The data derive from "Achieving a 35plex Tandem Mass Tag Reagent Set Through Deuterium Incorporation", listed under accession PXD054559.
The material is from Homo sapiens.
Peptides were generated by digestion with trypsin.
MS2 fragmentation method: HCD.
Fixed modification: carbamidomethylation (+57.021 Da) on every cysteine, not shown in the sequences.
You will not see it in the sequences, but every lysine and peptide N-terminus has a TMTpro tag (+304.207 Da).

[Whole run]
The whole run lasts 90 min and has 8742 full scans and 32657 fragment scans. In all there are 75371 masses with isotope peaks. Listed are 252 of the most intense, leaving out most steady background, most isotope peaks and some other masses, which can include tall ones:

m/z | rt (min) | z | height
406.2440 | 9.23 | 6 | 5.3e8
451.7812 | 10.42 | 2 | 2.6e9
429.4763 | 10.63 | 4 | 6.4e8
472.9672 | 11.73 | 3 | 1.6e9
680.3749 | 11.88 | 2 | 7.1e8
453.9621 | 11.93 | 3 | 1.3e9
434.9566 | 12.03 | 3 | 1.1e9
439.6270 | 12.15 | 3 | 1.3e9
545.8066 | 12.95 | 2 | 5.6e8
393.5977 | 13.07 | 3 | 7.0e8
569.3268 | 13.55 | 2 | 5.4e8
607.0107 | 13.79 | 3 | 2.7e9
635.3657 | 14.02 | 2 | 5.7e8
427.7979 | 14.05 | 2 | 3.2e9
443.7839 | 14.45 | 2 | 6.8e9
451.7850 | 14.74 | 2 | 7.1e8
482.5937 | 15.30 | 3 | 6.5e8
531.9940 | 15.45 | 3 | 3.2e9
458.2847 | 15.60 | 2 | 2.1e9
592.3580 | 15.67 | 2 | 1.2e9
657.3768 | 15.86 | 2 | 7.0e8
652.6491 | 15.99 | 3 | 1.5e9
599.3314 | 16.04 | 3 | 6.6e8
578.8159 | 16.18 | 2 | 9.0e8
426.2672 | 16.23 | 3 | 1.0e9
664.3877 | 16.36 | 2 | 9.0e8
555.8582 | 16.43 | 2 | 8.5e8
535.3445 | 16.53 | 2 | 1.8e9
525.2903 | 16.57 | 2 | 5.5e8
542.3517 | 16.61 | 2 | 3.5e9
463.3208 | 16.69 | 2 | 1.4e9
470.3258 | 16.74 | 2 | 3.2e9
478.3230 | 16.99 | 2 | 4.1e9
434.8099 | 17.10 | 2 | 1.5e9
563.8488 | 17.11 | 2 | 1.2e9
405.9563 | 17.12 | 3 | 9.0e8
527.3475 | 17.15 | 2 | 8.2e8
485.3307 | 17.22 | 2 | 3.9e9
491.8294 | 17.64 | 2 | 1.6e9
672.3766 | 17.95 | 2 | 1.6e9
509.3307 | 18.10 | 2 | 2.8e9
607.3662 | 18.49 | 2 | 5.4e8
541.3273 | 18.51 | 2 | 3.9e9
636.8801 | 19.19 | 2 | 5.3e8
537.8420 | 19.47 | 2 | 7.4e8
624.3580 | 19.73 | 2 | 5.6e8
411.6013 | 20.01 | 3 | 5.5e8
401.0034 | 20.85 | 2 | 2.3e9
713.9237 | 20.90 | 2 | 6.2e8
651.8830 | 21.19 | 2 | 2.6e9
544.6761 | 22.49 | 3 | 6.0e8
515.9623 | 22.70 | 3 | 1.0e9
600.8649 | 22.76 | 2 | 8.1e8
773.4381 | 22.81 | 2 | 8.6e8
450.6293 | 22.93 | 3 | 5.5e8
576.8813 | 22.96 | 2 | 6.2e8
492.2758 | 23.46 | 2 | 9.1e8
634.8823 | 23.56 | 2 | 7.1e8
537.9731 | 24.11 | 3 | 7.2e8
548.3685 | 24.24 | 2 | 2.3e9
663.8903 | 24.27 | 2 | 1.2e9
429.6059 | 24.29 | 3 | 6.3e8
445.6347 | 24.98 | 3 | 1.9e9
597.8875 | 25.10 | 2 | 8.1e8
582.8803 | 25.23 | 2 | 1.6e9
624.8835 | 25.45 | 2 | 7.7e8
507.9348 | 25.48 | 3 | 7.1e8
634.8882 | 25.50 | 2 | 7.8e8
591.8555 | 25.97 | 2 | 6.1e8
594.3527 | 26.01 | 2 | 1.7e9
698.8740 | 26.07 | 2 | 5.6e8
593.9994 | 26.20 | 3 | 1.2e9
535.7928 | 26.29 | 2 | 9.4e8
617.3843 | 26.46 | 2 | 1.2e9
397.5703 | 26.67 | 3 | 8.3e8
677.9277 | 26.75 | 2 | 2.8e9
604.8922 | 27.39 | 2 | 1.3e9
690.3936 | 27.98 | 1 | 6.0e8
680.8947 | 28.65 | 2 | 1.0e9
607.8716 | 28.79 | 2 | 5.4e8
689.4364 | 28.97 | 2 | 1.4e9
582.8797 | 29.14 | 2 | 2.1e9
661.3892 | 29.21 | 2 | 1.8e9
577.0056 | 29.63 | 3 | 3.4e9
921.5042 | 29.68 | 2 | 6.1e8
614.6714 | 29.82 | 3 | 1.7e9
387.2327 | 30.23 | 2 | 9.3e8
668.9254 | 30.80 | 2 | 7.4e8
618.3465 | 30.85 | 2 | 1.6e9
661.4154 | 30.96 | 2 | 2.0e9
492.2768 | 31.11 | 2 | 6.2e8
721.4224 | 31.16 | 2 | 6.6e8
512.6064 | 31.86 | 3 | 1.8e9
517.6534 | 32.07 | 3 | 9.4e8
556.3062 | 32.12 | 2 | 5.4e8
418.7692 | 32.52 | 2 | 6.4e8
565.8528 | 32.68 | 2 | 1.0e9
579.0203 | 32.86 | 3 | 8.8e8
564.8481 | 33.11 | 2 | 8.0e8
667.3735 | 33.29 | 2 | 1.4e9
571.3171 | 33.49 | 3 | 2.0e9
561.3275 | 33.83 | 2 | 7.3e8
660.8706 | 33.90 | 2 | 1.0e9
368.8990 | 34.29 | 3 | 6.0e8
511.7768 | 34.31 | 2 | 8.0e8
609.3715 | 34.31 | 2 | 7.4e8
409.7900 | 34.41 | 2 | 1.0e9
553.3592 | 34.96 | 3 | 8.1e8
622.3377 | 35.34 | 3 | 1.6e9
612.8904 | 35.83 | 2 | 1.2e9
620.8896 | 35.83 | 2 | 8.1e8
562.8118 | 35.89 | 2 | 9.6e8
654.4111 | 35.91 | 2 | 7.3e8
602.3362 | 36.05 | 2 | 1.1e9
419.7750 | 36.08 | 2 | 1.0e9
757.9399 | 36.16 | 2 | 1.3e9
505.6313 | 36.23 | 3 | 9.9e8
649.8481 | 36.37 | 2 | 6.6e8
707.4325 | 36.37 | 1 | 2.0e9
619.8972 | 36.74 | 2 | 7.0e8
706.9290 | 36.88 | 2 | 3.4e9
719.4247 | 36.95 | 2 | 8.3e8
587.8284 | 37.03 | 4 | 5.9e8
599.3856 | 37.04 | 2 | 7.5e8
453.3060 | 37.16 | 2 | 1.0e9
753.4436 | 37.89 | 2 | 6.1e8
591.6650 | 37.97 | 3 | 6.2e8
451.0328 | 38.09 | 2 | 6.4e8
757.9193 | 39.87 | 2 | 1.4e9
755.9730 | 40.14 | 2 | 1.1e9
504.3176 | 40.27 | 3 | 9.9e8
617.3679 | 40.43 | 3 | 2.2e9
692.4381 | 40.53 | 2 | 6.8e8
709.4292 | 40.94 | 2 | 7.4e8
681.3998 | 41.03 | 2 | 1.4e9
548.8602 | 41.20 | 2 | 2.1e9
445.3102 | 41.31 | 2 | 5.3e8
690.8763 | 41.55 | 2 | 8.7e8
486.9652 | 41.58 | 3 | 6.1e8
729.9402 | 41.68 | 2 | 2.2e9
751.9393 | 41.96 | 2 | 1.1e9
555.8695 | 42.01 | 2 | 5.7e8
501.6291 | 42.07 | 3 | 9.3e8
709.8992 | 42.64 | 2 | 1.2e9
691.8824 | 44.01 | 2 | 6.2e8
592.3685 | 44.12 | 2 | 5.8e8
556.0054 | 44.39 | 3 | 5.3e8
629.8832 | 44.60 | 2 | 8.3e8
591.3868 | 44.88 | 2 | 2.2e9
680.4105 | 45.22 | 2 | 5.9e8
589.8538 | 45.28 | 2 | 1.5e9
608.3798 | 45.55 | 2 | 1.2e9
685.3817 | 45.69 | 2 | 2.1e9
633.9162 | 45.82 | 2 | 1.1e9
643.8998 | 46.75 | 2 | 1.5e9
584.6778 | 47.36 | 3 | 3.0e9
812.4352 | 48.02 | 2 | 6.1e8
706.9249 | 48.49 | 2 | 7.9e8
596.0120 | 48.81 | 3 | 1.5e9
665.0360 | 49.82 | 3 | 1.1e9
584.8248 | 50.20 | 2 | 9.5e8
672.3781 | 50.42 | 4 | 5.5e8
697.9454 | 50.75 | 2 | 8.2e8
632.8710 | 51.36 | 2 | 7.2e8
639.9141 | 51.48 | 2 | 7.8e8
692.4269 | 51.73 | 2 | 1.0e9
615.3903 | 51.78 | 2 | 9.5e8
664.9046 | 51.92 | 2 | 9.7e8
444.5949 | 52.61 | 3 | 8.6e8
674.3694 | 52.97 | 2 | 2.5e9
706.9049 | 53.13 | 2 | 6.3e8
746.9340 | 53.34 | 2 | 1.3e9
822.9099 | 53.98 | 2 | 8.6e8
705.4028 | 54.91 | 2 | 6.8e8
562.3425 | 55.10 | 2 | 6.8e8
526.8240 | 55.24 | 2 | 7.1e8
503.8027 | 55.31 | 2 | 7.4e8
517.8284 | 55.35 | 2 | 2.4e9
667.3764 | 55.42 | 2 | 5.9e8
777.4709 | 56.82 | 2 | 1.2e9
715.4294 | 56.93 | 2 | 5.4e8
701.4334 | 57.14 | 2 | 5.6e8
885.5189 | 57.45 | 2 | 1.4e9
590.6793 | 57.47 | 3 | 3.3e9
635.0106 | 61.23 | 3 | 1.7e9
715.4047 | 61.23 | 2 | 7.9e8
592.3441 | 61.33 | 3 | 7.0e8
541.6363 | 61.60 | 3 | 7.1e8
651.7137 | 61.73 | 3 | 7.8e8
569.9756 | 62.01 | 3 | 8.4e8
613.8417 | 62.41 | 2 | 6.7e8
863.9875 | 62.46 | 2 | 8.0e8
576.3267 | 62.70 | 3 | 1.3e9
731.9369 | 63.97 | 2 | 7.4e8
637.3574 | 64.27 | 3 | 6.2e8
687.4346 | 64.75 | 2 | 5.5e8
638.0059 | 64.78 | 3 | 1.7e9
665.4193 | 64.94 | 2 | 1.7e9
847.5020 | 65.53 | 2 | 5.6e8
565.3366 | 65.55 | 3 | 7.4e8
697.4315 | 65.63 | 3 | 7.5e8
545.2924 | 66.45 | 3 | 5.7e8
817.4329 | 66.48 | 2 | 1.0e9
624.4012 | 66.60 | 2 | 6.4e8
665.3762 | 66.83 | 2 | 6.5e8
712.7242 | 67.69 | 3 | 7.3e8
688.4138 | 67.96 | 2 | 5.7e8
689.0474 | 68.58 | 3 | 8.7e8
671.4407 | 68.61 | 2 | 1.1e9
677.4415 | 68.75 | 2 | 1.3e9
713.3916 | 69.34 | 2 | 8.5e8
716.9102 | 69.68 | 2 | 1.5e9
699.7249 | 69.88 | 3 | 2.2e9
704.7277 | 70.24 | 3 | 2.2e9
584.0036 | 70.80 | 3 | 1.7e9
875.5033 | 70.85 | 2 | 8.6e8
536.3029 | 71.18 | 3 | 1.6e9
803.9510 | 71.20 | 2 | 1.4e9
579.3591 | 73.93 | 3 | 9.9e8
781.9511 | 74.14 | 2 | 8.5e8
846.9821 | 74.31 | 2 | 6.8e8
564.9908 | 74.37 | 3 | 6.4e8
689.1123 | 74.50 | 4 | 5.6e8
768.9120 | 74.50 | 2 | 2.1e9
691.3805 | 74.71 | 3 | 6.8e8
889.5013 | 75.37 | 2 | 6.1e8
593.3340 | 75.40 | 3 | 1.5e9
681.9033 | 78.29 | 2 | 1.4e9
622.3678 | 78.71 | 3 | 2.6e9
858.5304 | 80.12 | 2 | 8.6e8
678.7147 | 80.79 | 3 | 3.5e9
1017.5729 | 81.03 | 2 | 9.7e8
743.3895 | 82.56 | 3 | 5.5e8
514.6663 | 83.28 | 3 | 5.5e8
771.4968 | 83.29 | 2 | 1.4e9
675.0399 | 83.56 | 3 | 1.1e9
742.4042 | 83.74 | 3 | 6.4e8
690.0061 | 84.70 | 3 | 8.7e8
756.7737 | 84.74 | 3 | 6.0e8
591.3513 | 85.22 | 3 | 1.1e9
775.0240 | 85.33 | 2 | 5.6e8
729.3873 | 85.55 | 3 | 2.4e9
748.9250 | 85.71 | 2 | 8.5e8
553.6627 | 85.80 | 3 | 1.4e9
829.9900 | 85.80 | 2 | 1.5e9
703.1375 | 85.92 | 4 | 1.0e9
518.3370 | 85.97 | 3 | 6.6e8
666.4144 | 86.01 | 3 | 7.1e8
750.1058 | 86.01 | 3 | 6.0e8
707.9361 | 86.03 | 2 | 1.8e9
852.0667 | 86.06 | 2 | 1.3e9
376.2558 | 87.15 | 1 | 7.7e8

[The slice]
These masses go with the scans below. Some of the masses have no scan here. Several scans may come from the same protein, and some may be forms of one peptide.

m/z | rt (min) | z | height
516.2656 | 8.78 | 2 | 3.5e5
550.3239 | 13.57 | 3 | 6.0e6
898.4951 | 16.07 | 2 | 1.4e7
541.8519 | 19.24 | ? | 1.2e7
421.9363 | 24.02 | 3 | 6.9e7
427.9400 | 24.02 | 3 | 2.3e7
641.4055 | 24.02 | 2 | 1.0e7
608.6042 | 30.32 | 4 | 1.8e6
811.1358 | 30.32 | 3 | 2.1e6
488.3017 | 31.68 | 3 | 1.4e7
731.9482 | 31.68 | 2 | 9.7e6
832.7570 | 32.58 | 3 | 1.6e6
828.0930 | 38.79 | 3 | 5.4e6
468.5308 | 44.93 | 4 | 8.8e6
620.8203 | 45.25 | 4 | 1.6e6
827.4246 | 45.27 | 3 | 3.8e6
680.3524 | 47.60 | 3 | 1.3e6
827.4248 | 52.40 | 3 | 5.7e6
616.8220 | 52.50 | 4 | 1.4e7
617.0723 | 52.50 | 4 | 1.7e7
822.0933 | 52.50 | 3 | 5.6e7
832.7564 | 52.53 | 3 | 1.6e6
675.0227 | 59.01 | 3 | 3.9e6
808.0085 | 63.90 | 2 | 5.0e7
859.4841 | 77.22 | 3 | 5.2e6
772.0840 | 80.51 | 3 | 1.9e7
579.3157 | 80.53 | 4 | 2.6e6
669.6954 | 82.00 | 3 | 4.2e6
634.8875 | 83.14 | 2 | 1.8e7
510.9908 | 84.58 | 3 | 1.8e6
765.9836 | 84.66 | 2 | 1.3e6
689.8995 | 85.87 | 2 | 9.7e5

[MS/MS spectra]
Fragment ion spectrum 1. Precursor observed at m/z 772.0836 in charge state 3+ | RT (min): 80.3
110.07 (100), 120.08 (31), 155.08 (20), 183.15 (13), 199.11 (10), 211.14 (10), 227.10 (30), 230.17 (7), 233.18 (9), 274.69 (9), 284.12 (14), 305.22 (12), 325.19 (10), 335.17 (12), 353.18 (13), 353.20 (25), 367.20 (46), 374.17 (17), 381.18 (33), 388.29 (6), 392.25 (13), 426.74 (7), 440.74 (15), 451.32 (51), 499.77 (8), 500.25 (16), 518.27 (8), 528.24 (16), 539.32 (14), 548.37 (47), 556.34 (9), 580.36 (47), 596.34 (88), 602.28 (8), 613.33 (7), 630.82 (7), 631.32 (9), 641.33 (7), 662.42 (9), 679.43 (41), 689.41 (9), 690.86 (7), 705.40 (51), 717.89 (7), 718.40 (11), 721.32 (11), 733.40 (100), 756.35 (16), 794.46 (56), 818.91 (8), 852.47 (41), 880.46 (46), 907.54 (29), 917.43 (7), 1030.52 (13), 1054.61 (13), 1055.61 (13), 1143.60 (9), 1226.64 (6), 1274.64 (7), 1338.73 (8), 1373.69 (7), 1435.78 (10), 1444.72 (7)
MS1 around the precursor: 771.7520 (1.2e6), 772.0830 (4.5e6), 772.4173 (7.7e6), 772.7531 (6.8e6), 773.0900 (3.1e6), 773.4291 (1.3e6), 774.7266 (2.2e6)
Explained peaks:
451.32: y1
580.36: y2
679.43: y3
794.46: y4
907.54: y5
1054.61: y6
717.89: y10^2
392.25: b1
539.32: b2
596.34: b3
733.40: b4
367.20: b4^2
880.46: b5
440.74: b5^2
630.82: b9^2
705.40: a4
852.47: a5
155.08: PG internal
199.11: PE-28 internal
227.10: PE internal
284.12: GPE internal
374.17: PEF internal
381.18: PGPE internal
528.24: PGPEF internal
602.28: PEFLD internal
110.07: imm(H)
120.08: imm(F)
305.22: tag ion
631.32: b9^2 13C
718.40: y10^2 13C
1055.61: y6 13C
Sequence: SFGHFPGPEFLDVEK - near certain

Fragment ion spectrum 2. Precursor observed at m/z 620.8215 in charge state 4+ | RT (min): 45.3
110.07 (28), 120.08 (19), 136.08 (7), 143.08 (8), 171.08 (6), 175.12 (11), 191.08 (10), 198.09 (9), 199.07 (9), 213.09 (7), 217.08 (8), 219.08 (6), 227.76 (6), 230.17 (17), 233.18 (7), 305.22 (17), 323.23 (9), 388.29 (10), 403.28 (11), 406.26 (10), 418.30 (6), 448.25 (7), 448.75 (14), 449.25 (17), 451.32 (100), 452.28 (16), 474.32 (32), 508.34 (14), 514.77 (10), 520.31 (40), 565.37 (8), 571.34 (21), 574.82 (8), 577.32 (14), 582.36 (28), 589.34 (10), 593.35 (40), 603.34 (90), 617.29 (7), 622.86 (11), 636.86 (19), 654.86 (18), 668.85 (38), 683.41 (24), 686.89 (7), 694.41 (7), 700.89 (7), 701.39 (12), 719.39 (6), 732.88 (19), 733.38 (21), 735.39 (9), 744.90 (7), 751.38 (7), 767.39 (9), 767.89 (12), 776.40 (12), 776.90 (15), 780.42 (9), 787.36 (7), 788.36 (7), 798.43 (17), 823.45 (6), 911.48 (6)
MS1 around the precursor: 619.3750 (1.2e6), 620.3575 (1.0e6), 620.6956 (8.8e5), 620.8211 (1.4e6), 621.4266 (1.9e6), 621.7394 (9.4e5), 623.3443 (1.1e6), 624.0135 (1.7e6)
Explained peaks:
451.32: y1
582.36: y2
683.41: y3
798.43: y4
574.82: b8^2
603.34: b9^2
668.85: b10^2
732.88: b11^2
776.40: b12^2
780.42: y4-18
767.39: b12-18^2
767.89: b12-17^2
305.22: tag ion
733.38: b11^2 13C
776.90: b12^2 13C
Sequence: GRPM(ox)VISSGMQSMDTMK - near certain

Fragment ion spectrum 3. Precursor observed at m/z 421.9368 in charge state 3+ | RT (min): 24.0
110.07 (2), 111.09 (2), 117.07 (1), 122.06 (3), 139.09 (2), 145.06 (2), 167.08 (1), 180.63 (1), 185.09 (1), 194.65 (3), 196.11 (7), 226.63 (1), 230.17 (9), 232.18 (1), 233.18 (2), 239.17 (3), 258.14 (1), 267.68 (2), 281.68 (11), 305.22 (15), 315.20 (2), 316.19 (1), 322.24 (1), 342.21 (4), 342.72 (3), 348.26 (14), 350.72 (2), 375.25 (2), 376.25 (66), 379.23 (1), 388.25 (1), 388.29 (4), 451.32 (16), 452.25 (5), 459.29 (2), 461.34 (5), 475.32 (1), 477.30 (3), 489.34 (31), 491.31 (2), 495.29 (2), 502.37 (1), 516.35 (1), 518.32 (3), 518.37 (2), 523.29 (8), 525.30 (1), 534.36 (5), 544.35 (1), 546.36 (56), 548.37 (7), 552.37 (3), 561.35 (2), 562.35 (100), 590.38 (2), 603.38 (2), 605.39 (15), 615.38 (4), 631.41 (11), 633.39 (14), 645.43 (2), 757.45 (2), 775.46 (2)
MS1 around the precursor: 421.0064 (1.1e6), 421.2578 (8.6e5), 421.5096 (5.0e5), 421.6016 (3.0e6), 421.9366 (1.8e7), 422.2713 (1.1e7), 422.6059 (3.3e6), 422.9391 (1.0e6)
Explained peaks:
451.32: y1
534.36: y2
267.68: y2^2
631.41: y3
775.46: y5
376.25: b1
489.34: b2
546.36: b3
633.39: b4
516.35: y2-18
350.72: y4-18^2
757.45: y5-18
379.23: y5-18^2
615.38: b4-18
348.26: a1
461.34: a2
605.39: a4
117.07: GS-28 internal
145.06: GS internal
167.08: SP-18 internal
185.09: SP internal
258.14: LGS internal
305.22: tag ion
Sequence: ALGSPT(-h2o)K - very likely

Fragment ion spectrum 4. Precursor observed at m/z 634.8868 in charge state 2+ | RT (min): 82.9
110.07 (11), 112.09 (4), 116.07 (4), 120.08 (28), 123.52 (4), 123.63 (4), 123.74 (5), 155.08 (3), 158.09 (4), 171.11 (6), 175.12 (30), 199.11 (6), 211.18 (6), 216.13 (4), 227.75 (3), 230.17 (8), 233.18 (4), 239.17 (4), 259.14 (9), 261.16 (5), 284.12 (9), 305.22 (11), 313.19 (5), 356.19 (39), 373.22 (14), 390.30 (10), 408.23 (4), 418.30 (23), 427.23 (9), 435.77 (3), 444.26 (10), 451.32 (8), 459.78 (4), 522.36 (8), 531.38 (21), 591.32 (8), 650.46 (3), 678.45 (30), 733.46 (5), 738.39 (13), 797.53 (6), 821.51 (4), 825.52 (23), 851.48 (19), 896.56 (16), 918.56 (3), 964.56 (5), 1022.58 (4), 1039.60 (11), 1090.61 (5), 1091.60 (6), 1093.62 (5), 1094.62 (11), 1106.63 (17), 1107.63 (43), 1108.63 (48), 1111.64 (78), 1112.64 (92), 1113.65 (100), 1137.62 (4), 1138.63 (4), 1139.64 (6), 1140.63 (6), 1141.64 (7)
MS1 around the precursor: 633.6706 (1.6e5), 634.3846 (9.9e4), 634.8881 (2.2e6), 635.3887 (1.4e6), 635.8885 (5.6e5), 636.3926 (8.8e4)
Explained peaks:
175.12: y1
373.22: y3
444.26: y4
591.32: y5
738.39: y6
851.48: y7
418.30: b1
531.38: b2
678.45: b3
825.52: b4
896.56: b5
158.09: y1-17
259.14: y2-17
356.19: y3-17
427.23: y4-17
390.30: a1
650.46: a3
797.53: a4
408.23: LFF internal
112.09: imm(R-17)
120.08: imm(F)
305.22: tag ion
Sequence: LLFFAPTR - near certain

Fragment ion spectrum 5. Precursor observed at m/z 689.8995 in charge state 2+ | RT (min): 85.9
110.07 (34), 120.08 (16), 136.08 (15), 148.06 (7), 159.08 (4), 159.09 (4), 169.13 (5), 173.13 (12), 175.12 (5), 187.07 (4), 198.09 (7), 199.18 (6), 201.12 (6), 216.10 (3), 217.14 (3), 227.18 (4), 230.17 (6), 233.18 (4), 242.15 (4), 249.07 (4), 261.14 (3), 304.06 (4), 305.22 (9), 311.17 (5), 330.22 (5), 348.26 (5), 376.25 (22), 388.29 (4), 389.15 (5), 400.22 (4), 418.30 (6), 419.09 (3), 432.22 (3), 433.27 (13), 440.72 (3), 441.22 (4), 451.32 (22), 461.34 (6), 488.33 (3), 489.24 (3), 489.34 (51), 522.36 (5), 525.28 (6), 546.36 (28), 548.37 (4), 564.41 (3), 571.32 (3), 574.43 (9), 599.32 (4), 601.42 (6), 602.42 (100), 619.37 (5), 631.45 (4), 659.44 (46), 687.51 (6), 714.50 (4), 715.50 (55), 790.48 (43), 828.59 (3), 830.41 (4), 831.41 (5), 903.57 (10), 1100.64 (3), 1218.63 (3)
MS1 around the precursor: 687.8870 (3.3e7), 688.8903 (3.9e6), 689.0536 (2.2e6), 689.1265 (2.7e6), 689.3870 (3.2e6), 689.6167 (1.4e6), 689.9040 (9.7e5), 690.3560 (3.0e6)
Explained peaks:
148.06: y1
261.14: y2
433.27: b1
546.36: b2
659.44: b3
790.48: b4
903.57: b5
1100.64: b7-18
631.45: a3
305.22: tag ion
Sequence: QLLMLQSLE - very likely

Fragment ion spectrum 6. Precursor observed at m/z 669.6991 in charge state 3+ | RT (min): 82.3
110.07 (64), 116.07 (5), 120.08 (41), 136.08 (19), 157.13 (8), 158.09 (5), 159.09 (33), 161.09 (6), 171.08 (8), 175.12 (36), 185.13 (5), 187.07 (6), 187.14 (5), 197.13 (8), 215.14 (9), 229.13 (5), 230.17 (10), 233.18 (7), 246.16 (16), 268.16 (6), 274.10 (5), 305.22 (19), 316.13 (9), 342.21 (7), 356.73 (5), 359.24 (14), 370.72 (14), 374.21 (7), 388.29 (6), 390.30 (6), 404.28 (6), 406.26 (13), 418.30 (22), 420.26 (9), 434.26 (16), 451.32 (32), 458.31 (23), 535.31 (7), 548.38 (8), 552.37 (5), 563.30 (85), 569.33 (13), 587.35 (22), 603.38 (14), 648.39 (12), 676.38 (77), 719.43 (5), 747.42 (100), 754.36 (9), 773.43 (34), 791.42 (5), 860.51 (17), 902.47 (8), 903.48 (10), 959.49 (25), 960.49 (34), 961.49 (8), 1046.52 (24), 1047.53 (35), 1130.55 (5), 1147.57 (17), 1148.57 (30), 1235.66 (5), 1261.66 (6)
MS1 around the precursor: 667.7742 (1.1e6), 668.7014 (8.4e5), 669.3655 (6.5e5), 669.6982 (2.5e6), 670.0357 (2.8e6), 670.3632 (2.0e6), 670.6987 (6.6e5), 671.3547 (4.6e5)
Explained peaks:
175.12: y1
246.16: y2
359.24: y3
458.31: y4
587.35: y5
773.43: y6
902.47: y7
959.49: y8
1046.52: y9
1147.57: y10
434.26: b1
563.30: b2
676.38: b3
747.42: b4
860.51: b5
158.09: y1-17
229.13: y2-17
342.21: y3-17
1130.55: y10-17
406.26: a1
535.31: a2
648.39: a3
157.13: IA-28 internal
185.13: IA internal
187.07: GE internal
187.14: LT-28 internal
197.13: LT-18 internal
215.14: LT internal
274.10: SGE internal
316.13: EW internal
159.09: imm(W)
305.22: tag ion
903.48: y7 13C
Sequence: EEIALTSGEWEVLAR - near certain

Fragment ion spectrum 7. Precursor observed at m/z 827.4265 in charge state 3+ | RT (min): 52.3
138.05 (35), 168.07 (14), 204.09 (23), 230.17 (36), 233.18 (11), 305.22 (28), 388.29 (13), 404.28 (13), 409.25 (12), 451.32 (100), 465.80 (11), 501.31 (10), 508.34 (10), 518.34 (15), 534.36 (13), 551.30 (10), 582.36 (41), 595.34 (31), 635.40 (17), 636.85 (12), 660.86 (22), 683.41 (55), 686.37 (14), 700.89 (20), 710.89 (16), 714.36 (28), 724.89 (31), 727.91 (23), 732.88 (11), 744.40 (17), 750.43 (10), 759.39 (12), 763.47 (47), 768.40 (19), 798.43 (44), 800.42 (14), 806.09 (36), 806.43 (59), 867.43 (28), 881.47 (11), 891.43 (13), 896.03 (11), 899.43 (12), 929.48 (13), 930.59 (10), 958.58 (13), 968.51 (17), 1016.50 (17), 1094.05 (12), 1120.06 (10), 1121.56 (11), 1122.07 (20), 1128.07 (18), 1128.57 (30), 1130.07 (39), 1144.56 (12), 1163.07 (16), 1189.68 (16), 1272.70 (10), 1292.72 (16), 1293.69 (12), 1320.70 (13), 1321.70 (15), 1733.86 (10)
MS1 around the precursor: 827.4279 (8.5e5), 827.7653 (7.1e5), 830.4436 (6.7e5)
The same neutral mass as scan 2, at another charge, but 7 min later. A modification may sit on another residue here, which would move the fragments between the two sites. Shared peaks include scan 2's b11^2, y1, y2, y3 and y4.
Explained peaks:
451.32: y1
582.36: y2
683.41: y3
798.43: y4
929.48: y5
1016.50: y6
1144.56: y7
518.34: b2
958.58: b6
595.34: b9^2
732.88: b11^2
899.43: b14^2
501.31: b2-17
1272.70: b10-64
1733.86: b14-64
930.59: a6
806.09: parent-64^3
305.22: tag ion
806.43: parent-64^3 13C
Sequence: GRPMVISSGM(ox)QSMDTMK - likely; or GRPMVISSGMQSM(ox)DTMK - long shot

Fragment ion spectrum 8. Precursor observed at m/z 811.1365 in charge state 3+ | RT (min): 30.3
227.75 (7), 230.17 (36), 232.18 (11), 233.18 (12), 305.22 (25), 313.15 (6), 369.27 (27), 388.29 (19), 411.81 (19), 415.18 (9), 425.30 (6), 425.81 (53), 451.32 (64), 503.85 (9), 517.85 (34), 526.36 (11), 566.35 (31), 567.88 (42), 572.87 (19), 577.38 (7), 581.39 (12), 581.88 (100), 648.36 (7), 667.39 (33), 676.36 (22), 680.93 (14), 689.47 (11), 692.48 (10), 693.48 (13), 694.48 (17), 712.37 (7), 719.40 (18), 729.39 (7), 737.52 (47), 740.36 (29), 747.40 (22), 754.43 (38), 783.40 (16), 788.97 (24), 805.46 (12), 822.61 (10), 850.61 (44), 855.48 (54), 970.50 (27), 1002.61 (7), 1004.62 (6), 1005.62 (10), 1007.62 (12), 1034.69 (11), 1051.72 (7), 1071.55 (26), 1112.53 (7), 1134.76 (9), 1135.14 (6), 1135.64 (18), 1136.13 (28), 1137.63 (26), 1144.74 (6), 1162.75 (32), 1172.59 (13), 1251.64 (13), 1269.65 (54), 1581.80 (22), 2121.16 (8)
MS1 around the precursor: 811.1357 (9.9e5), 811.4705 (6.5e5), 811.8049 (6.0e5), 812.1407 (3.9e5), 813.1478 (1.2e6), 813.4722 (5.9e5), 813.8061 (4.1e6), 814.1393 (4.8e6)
Explained peaks:
451.32: y1
566.35: y2
667.39: y3
754.43: y4
855.48: y5
970.50: y6
1071.55: y7
1172.59: y8
1269.65: y9
1581.80: y12
737.52: b1
369.27: b1^2
850.61: b2
425.81: b2^2
1034.69: b4
517.85: b4^2
1162.75: b5
581.88: b5^2
680.93: b7^2
788.97: b9^2
1251.64: y9-18
1144.74: b5-18
572.87: b5-18^2
822.61: a2
1134.76: a5
805.46: parent-17^3
313.15: PSQ internal
415.18: PTTD internal
305.22: tag ion
Sequence: KLPSQPTTDTSTDK - near certain

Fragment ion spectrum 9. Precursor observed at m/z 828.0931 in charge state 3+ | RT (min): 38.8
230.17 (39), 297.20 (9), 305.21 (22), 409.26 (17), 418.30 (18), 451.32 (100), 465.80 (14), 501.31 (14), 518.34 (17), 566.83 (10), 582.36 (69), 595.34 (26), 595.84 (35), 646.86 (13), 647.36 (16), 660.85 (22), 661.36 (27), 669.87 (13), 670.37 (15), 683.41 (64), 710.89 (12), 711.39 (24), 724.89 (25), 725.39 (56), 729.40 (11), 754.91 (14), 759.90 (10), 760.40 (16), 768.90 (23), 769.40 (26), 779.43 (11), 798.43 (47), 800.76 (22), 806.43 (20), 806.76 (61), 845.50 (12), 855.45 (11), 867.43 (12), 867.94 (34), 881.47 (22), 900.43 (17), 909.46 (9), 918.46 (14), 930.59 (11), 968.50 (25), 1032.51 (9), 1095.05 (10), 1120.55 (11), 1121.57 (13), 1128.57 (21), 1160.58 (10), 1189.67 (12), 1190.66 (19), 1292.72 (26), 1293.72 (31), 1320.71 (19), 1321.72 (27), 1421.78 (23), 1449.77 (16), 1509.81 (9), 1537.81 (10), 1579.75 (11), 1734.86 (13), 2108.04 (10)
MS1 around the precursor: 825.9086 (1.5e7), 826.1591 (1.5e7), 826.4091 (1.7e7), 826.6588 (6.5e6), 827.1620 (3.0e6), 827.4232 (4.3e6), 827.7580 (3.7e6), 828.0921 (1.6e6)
Explained peaks:
451.32: y1
582.36: y2
683.41: y3
798.43: y4
1032.51: y6
1160.58: y7
1734.86: y13
867.94: y13^2
518.34: b2
845.50: b5
566.83: b8^2
1189.67: b9
595.34: b9^2
1320.71: b10
660.85: b10^2
724.89: b11^2
881.47: y5-64
968.50: y6-64
501.31: b2-17
729.40: b4-17
759.90: b12-17^2
1292.72: a10
305.21: tag ion
595.84: b9^2 13C
661.36: b10^2 13C
725.39: b11^2 13C
760.40: b12-17^2 13C
1293.72: a10 13C
1321.72: b10 13C
Sequence: GRPMVISSGMQSM(ox)DTMK selected as M+2 - near certain

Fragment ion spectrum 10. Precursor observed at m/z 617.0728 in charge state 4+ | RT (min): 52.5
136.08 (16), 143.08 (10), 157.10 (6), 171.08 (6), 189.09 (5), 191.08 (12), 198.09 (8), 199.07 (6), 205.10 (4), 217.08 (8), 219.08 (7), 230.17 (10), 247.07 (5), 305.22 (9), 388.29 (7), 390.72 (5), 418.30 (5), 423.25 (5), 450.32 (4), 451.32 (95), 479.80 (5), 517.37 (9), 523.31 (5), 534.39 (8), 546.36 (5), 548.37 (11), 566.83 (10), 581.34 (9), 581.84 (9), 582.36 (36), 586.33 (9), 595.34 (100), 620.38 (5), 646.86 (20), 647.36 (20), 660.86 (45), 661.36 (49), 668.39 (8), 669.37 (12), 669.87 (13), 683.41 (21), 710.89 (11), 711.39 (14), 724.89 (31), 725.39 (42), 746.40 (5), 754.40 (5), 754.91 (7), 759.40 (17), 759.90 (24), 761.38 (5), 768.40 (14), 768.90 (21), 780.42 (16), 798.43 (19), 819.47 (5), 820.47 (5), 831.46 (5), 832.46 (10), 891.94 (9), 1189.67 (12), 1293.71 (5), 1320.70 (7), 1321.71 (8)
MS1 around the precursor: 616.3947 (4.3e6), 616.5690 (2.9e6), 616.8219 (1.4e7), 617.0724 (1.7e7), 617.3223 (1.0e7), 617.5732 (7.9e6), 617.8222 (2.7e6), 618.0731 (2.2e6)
Explained peaks:
451.32: y1
582.36: y2
683.41: y3
798.43: y4
423.25: b5^2
479.80: b6^2
523.31: b7^2
566.83: b8^2
1189.67: b9
595.34: b9^2
1320.70: b10
660.86: b10^2
724.89: b11^2
768.40: b12^2
780.42: y4-18
390.72: y4-18^2
586.33: b9-18^2
759.40: b12-18^2
189.09: DT-28 internal
191.08: SM-28 internal
199.07: DT-18 internal
217.08: DT internal
219.08: SM internal
247.07: MD internal
305.22: tag ion
661.36: b10^2 13C
725.39: b11^2 13C
759.90: b12-18^2 13C
768.90: b12^2 13C
1321.71: b10 13C
Sequence: GRPMVISSGMQSMDTMK selected as M+1 - near certain

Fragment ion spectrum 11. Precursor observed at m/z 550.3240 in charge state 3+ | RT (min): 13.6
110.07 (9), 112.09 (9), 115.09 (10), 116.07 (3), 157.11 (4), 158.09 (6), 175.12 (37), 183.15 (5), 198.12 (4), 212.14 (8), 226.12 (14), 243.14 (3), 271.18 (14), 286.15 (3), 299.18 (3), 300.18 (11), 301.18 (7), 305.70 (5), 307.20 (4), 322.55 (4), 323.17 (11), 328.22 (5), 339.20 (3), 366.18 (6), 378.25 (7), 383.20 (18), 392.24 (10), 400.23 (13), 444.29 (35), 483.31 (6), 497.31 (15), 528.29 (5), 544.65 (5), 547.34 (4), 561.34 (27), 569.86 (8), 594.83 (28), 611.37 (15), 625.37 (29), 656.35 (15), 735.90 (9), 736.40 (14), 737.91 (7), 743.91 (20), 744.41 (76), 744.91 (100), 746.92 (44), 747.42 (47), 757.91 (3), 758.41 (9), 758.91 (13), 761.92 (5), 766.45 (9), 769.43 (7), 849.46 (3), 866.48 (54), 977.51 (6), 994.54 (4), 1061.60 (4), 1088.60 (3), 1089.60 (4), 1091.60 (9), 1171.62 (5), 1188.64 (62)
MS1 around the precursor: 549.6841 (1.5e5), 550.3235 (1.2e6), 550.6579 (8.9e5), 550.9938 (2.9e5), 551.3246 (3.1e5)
Explained peaks:
175.12: y1
400.23: y3
528.29: y4
656.35: y5
769.43: y6
866.48: y7
994.54: y8
1091.60: y9
1188.64: y10
594.83: y10^2
328.22: b3^2
392.24: b4^2
497.31: b6^2
561.34: b7^2
625.37: b8^2
157.11: y1-18
158.09: y1-17
286.15: y2-17
383.20: y3-17
849.46: y7-17
977.51: y8-17
1171.62: y10-17
271.18: b2-17^2
766.45: b4-17
544.65: parent-17^3
198.12: PQ-28 internal
226.12: PQ internal
323.17: PPQ internal
339.20: QPI internal
112.09: imm(R-17)
Sequence: RPPQPIQQPQR - near certain

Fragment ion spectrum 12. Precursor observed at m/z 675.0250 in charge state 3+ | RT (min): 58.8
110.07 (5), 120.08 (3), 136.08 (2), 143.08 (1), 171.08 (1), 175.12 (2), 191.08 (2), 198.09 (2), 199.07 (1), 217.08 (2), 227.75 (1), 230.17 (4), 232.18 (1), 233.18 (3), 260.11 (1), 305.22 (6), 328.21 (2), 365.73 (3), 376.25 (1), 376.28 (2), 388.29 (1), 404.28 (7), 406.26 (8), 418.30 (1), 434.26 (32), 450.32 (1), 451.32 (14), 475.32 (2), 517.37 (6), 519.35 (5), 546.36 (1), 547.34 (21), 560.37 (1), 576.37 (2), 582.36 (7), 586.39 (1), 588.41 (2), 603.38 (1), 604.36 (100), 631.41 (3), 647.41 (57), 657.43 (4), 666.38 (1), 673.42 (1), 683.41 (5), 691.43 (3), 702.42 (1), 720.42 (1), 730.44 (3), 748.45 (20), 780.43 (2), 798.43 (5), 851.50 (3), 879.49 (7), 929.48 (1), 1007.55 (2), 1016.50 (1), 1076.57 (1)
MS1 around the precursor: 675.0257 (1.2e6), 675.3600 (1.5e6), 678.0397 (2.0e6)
Compared with scan 2, this peptide measures about 457.20 Da lighter. The peaks in common include scan 2's y1, y2, y3 and y4.
Explained peaks:
451.32: y1
582.36: y2
683.41: y3
798.43: y4
929.48: y5
1016.50: y6
404.28: b1
517.37: b2
691.43: b4
748.45: b5
879.49: b6
1007.55: b7
666.38: y3-17
780.43: y4-18
586.39: b3-18
673.42: b4-18
730.44: b5-18
1076.57: b8-18
376.28: a1
851.50: a6
305.22: tag ion
Sequence: VISSGMQSMDTMK - near certain

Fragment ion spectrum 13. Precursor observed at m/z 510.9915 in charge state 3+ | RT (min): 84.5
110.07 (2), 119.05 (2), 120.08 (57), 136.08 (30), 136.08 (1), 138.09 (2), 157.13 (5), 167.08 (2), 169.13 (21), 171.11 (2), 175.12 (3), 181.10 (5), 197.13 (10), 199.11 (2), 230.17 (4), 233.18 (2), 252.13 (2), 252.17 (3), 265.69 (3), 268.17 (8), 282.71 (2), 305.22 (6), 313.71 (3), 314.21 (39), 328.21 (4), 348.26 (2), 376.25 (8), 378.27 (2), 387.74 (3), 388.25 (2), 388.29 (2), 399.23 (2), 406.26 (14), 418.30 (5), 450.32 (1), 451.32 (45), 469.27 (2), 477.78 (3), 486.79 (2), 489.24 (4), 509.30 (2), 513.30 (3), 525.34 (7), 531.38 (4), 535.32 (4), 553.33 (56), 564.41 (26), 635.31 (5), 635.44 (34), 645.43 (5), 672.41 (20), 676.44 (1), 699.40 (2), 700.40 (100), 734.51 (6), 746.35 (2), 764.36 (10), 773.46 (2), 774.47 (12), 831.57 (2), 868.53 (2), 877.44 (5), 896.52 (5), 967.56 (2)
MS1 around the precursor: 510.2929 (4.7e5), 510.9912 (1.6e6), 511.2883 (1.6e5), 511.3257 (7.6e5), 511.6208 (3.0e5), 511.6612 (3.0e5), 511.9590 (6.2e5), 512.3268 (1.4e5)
Explained peaks:
451.32: y1
564.41: y2
282.71: y2^2
635.44: y3
734.51: y4
831.57: y5
406.26: b1
553.33: b2
700.40: b3
896.52: b5
967.56: b6
535.32: b2-18
378.27: a1
525.34: a2
672.41: a3
868.53: a5
169.13: PV-28 internal
171.11: VA internal
197.13: PV internal
268.17: PVA internal
120.08: imm(F)
305.22: tag ion
Sequence: TFFPVALK - near certain

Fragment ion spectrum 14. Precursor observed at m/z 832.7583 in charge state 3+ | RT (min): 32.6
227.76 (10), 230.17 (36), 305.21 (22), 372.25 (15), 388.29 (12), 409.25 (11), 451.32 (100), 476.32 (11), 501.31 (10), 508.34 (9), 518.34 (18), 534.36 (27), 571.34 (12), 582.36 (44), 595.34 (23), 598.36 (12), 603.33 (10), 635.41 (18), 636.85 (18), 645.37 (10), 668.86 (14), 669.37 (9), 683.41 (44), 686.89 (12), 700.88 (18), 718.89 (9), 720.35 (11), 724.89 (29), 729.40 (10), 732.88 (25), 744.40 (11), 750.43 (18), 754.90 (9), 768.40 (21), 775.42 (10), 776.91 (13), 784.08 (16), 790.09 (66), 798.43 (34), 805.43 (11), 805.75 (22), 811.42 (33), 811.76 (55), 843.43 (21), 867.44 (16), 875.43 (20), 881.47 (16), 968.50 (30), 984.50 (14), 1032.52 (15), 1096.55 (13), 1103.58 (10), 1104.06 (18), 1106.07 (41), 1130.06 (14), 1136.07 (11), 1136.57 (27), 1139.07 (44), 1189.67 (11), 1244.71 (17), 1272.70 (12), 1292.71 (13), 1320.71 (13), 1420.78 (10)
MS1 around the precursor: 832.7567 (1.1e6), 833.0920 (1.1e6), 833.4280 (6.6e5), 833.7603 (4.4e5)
Relative to scan 2, this peptide measures about 16.00 Da heavier. Shared peaks include that scan's b10^2, b11^2, y1, y2, y3 and y4.
Explained peaks:
451.32: y1
582.36: y2
683.41: y3
798.43: y4
518.34: b2
1189.67: b9
595.34: b9^2
668.86: b10^2
732.88: b11^2
881.47: y5-64
968.50: y6-64
1096.55: y7-64
501.31: b2-17
598.36: b3-17
729.40: b4-17
1272.70: b10-64
811.42: parent-64^3
305.21: tag ion
811.76: parent-64^3 13C
Sequence: GRPMVISSGM(ox)QSM(ox)DTMK - near certain

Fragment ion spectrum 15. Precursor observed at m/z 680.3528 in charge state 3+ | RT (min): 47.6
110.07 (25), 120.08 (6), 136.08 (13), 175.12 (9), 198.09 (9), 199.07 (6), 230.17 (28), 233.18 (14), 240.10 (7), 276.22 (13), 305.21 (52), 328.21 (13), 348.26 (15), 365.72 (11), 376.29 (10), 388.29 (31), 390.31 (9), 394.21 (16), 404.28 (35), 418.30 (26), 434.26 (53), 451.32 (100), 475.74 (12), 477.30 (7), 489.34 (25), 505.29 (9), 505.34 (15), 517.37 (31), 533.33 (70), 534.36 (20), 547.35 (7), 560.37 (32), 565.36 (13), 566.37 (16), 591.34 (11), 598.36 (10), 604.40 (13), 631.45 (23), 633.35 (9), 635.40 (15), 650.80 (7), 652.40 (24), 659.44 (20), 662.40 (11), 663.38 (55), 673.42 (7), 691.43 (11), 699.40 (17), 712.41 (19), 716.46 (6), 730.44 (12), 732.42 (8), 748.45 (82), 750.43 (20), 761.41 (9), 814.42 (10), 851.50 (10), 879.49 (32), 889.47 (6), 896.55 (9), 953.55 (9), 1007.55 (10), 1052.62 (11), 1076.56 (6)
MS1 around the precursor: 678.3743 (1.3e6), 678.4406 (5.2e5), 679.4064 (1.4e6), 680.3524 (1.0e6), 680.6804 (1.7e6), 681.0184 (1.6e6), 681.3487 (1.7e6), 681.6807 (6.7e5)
Compared with scan 12, this peptide measures about 15.98 Da heavier. Recurring here: scan 12's b1, b2, b4, b5, b6, b7 and y1. Moved by the same mass: scan 12's y2 to 598.36, y3 to 699.40, y4 to 814.42.
Explained peaks:
451.32: y1
598.36: y2
699.40: y3
814.42: y4
404.28: b1
517.37: b2
604.40: b3
691.43: b4
748.45: b5
879.49: b6
1007.55: b7
534.36: y2-64
635.40: y3-64
750.43: y4-64
673.42: b4-18
730.44: b5-18
1076.56: b8-18
376.29: a1
305.21: tag ion
Sequence: VISSGMQSMDTM(ox)K - near certain

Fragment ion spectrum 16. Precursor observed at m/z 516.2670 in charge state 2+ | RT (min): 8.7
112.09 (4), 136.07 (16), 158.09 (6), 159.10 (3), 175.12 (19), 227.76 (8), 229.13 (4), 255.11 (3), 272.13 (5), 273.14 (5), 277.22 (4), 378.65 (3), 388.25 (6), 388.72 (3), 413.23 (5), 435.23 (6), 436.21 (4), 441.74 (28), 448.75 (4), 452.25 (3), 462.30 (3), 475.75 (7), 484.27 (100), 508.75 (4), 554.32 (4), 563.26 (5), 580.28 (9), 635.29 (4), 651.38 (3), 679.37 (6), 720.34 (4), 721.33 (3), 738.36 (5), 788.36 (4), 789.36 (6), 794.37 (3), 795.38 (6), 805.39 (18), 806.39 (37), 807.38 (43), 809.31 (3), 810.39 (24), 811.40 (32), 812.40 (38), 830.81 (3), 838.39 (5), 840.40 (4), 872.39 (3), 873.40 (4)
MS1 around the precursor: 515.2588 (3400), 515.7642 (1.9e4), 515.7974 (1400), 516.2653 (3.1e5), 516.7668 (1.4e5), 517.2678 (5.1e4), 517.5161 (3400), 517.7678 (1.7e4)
Explained peaks: none
Sequence: unidentified

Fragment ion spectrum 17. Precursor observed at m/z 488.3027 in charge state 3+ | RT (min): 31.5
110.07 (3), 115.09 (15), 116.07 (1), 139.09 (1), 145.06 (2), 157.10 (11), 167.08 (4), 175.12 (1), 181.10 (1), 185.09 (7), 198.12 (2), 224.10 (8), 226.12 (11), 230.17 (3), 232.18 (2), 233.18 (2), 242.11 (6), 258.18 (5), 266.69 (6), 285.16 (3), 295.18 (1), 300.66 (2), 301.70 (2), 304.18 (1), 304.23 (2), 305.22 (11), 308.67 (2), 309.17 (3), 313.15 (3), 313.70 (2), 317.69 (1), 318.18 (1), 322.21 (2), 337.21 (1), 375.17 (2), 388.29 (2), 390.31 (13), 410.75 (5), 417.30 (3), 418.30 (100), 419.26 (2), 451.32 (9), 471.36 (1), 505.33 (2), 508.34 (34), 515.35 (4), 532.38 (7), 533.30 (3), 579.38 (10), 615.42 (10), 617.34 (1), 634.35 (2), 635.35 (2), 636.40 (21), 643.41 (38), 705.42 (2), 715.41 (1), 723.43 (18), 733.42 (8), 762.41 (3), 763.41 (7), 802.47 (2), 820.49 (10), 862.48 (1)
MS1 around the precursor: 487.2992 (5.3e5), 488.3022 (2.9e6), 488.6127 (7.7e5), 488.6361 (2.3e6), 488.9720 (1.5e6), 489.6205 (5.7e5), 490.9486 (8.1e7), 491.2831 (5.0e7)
Explained peaks:
451.32: y1
508.34: y2
579.38: y3
636.40: y4
723.43: y5
820.49: y6
410.75: y6^2
418.30: b1
515.35: b2
643.41: b3
705.42: y5-18
802.47: y6-18
390.31: a1
615.42: a3
145.06: SG internal
157.10: PS-28 internal
167.08: PS-18 internal
185.09: PS internal
198.12: PQ-28 internal
224.10: PSG-18 internal
226.12: PQ internal
242.11: PSG internal
313.15: QPS internal
305.22: tag ion
Sequence: LPQPSGAGK - near certain

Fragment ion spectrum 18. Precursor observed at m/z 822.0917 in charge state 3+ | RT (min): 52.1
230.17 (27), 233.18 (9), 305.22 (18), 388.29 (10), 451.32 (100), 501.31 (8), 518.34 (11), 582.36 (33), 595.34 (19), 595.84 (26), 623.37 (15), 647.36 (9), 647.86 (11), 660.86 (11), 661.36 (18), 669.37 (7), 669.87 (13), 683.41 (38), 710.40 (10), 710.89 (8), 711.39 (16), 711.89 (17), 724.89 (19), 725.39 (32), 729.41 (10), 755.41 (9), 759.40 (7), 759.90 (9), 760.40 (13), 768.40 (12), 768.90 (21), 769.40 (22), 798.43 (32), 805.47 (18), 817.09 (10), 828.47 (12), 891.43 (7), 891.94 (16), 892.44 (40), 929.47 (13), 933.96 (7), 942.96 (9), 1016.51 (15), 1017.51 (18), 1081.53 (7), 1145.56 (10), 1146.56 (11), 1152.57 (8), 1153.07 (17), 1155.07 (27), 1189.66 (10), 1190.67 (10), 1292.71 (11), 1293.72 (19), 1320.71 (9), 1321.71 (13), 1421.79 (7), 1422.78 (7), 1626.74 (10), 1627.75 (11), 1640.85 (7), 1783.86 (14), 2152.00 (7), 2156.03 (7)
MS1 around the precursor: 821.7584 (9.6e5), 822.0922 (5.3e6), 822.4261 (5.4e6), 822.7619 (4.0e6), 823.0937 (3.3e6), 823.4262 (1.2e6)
Compared with scan 2, this peptide measures about 16.00 Da lighter. Shared peaks include that scan's y1, y2, y3 and y4. Shifted by that mass, divided by the ion's charge: scan 2's b9^2 to 595.34, b10^2 to 660.86, b11^2 to 724.89, b12^2 to 768.40.
Explained peaks:
451.32: y1
582.36: y2
683.41: y3
798.43: y4
929.47: y5
1016.51: y6
518.34: b2
1189.66: b9
595.34: b9^2
1320.71: b10
660.86: b10^2
724.89: b11^2
768.40: b12^2
891.43: b14^2
501.31: b2-17
729.41: b4-17
828.47: b5-17
759.40: b12-18^2
1292.71: a10
305.22: tag ion
595.84: b9^2 13C
661.36: b10^2 13C
725.39: b11^2 13C
759.90: b12-18^2 13C
760.40: b12-18^2 13C2
768.90: b12^2 13C
769.40: b12^2 13C2
1017.51: y6 13C
1190.67: b9 13C
1321.71: b10 13C
Sequence: GRPMVISSGMQSMDTMK - near certain

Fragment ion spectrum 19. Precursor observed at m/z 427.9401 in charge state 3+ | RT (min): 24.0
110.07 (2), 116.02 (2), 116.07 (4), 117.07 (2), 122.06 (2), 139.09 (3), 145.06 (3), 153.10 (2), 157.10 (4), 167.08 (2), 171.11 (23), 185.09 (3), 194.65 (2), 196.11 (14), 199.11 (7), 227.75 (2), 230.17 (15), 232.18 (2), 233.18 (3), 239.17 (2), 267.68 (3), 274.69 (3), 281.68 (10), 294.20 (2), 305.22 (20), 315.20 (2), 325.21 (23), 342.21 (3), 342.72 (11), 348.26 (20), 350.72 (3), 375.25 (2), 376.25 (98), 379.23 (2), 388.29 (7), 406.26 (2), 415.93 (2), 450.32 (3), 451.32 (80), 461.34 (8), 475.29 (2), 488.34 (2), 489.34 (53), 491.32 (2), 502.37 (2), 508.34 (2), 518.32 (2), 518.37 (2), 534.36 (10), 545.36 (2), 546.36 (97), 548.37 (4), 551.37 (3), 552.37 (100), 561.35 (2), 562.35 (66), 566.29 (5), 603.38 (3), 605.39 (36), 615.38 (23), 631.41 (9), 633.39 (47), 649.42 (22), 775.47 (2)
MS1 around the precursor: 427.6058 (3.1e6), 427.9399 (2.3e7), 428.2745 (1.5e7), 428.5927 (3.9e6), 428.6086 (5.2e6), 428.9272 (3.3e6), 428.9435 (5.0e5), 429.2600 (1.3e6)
Relative to scan 3, this peptide measures about 18.01 Da heavier. Shared peaks include that scan's b1, b2, b3, b4 and y1. Moved by the same mass: that scan's y2 to 552.37, y3 to 649.42.
Explained peaks:
451.32: y1
552.37: y2
649.42: y3
325.21: y3^2
376.25: b1
489.34: b2
546.36: b3
633.39: b4
534.36: y2-18
267.68: y2-18^2
631.41: y3-18
775.47: y5-18
615.38: b4-18
348.26: a1
461.34: a2
518.37: a3
605.39: a4
117.07: GS-28 internal
145.06: GS internal
157.10: SP-28 internal
167.08: SP-18 internal
171.11: LG internal
185.09: SP internal
199.11: PT internal
305.22: tag ion
Sequence: ALGSPTK - near certain

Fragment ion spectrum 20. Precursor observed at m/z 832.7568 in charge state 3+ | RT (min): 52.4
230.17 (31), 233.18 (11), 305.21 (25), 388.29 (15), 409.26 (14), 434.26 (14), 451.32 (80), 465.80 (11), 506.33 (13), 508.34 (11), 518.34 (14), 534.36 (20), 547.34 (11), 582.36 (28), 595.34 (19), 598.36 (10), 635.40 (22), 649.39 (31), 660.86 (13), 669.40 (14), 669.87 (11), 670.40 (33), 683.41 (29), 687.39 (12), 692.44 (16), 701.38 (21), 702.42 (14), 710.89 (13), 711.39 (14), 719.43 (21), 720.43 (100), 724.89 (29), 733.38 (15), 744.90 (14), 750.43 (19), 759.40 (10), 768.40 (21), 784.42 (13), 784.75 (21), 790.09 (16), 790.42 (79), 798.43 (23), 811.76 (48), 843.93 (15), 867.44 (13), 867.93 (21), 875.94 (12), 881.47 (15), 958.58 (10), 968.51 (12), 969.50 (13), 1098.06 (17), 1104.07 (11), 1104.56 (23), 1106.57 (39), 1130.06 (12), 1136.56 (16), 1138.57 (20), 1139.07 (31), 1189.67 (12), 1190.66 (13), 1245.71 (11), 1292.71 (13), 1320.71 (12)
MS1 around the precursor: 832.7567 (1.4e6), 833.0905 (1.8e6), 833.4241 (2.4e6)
Explained peaks:
451.32: y1
598.36: y2
518.34: b2
958.58: b6
1189.67: b9
595.34: b9^2
1320.71: b10
660.86: b10^2
724.89: b11^2
768.40: b12^2
534.36: y2-64
635.40: y3-64
750.43: y4-64
759.40: b12-18^2
1292.71: a10
305.21: tag ion
Sequence: GRPMVISSGMQSM(ox)DTM(ox)K - toss-up; or GRPMVISSGM(ox)QSM(ox)DTMK - toss-up

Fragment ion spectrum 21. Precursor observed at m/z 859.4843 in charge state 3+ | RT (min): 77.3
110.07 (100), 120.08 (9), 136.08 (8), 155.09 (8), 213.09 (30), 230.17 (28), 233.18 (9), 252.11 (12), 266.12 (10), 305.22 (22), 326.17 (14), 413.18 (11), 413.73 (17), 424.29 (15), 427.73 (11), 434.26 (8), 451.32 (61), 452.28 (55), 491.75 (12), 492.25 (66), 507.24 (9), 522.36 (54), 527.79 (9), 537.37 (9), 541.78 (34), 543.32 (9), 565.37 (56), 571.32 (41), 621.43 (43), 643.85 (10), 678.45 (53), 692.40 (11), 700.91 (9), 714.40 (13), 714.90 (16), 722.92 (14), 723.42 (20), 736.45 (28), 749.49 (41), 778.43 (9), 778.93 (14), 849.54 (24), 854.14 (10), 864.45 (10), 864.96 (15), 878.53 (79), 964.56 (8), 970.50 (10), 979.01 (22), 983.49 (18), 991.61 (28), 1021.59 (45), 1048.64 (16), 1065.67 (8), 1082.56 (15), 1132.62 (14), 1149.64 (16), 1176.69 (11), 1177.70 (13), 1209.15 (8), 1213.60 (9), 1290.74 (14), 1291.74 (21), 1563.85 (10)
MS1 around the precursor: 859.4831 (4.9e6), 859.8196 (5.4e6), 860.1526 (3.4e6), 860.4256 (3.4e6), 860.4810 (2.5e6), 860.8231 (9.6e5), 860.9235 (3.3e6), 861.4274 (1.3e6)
Explained peaks:
451.32: y1
522.36: y2
621.43: y3
736.45: y4
849.54: y5
964.56: y6
1021.59: y7
1149.64: y8
643.85: y9^2
452.28: b1
565.37: b2
678.45: b3
749.49: b4
878.53: b5
991.61: b6
1048.64: b7
1176.69: b8
1290.74: b9
714.40: b10^2
778.43: b11^2
864.45: b13^2
1132.62: y8-17
424.29: a1
537.37: a2
252.11: NH internal
266.12: HQ internal
110.07: imm(H)
120.08: imm(F)
305.22: tag ion
714.90: b10^2 13C
778.93: b11^2 13C
864.96: b13^2 13C
1177.70: b8 13C
1291.74: b9 13C
Sequence: FIIAEIGQNHQGDLDVAK - near certain

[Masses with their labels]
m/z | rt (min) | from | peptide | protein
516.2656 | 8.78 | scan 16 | unassigned | -
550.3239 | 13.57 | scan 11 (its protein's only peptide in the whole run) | RPPQPIQQPQR | ADAM10 (rests on one peptide)
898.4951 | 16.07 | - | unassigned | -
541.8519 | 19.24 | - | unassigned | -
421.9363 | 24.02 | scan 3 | ALGSPT(-h2o)K | NANS
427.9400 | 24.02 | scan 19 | ALGSPTK | NANS
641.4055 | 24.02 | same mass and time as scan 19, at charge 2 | ALGSPTK | NANS
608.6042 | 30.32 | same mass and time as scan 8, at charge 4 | KLPSQPTTDTSTDK | BOD1L1
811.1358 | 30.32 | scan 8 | KLPSQPTTDTSTDK | BOD1L1
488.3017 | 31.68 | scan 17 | LPQPSGAGK | ZC2HC1A
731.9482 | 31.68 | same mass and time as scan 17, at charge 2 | LPQPSGAGK | ZC2HC1A
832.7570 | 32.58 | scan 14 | GRPMVISSGM(ox)QSM(ox)DTMK | NANS
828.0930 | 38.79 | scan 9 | GRPMVISSGMQSM(ox)DTMK selected as M+2 | NANS
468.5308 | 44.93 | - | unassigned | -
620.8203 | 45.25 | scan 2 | GRPM(ox)VISSGMQSMDTMK | NANS
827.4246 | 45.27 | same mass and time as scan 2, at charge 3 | GRPM(ox)VISSGMQSMDTMK | NANS
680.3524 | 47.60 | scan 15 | VISSGMQSMDTM(ox)K | NANS
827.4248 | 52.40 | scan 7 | GRPMVISSGM(ox)QSMDTMK (site uncertain) | NANS
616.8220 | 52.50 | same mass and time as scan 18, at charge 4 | GRPMVISSGMQSMDTMK | NANS
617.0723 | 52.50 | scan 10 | GRPMVISSGMQSMDTMK selected as M+1 | NANS
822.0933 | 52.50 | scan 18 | GRPMVISSGMQSMDTMK | NANS
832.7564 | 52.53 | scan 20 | GRPMVISSGMQSM(ox)DTM(ox)K (site uncertain) | NANS
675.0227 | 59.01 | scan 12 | VISSGMQSMDTMK | NANS
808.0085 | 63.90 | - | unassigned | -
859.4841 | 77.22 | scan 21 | FIIAEIGQNHQGDLDVAK | NANS
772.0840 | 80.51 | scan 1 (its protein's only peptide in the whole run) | SFGHFPGPEFLDVEK | ARHGAP12 (rests on one peptide)
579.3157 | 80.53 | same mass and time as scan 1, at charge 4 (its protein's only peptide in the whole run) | SFGHFPGPEFLDVEK | ARHGAP12 (rests on one peptide)
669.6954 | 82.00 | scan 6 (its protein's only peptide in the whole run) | EEIALTSGEWEVLAR | DPP9 (rests on one peptide)
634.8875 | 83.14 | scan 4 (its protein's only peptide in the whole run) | LLFFAPTR | MCL1 (rests on one peptide)
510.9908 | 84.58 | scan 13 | TFFPVALK | ZC2HC1A
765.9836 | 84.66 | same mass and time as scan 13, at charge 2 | TFFPVALK | ZC2HC1A
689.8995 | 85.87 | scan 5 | QLLMLQSLE | AP2S1

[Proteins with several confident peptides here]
- Scans 2, 3, 7, 9, 10, 12, 14, 15, 18, 19, 20 and 21: 4 peptides of N-acetylneuraminate-9-phosphate synthase (NANS, Q9NR45). These scans cover residues 20-37, 150-166 and 272-278 of its 359 residues.
- Scans 13 and 17: 2 peptides of Zinc finger C2HC domain-containing protein 1A (ZC2HC1A, Q96GY0). These scans cover residues 25-32 and 190-198 of its 325 residues.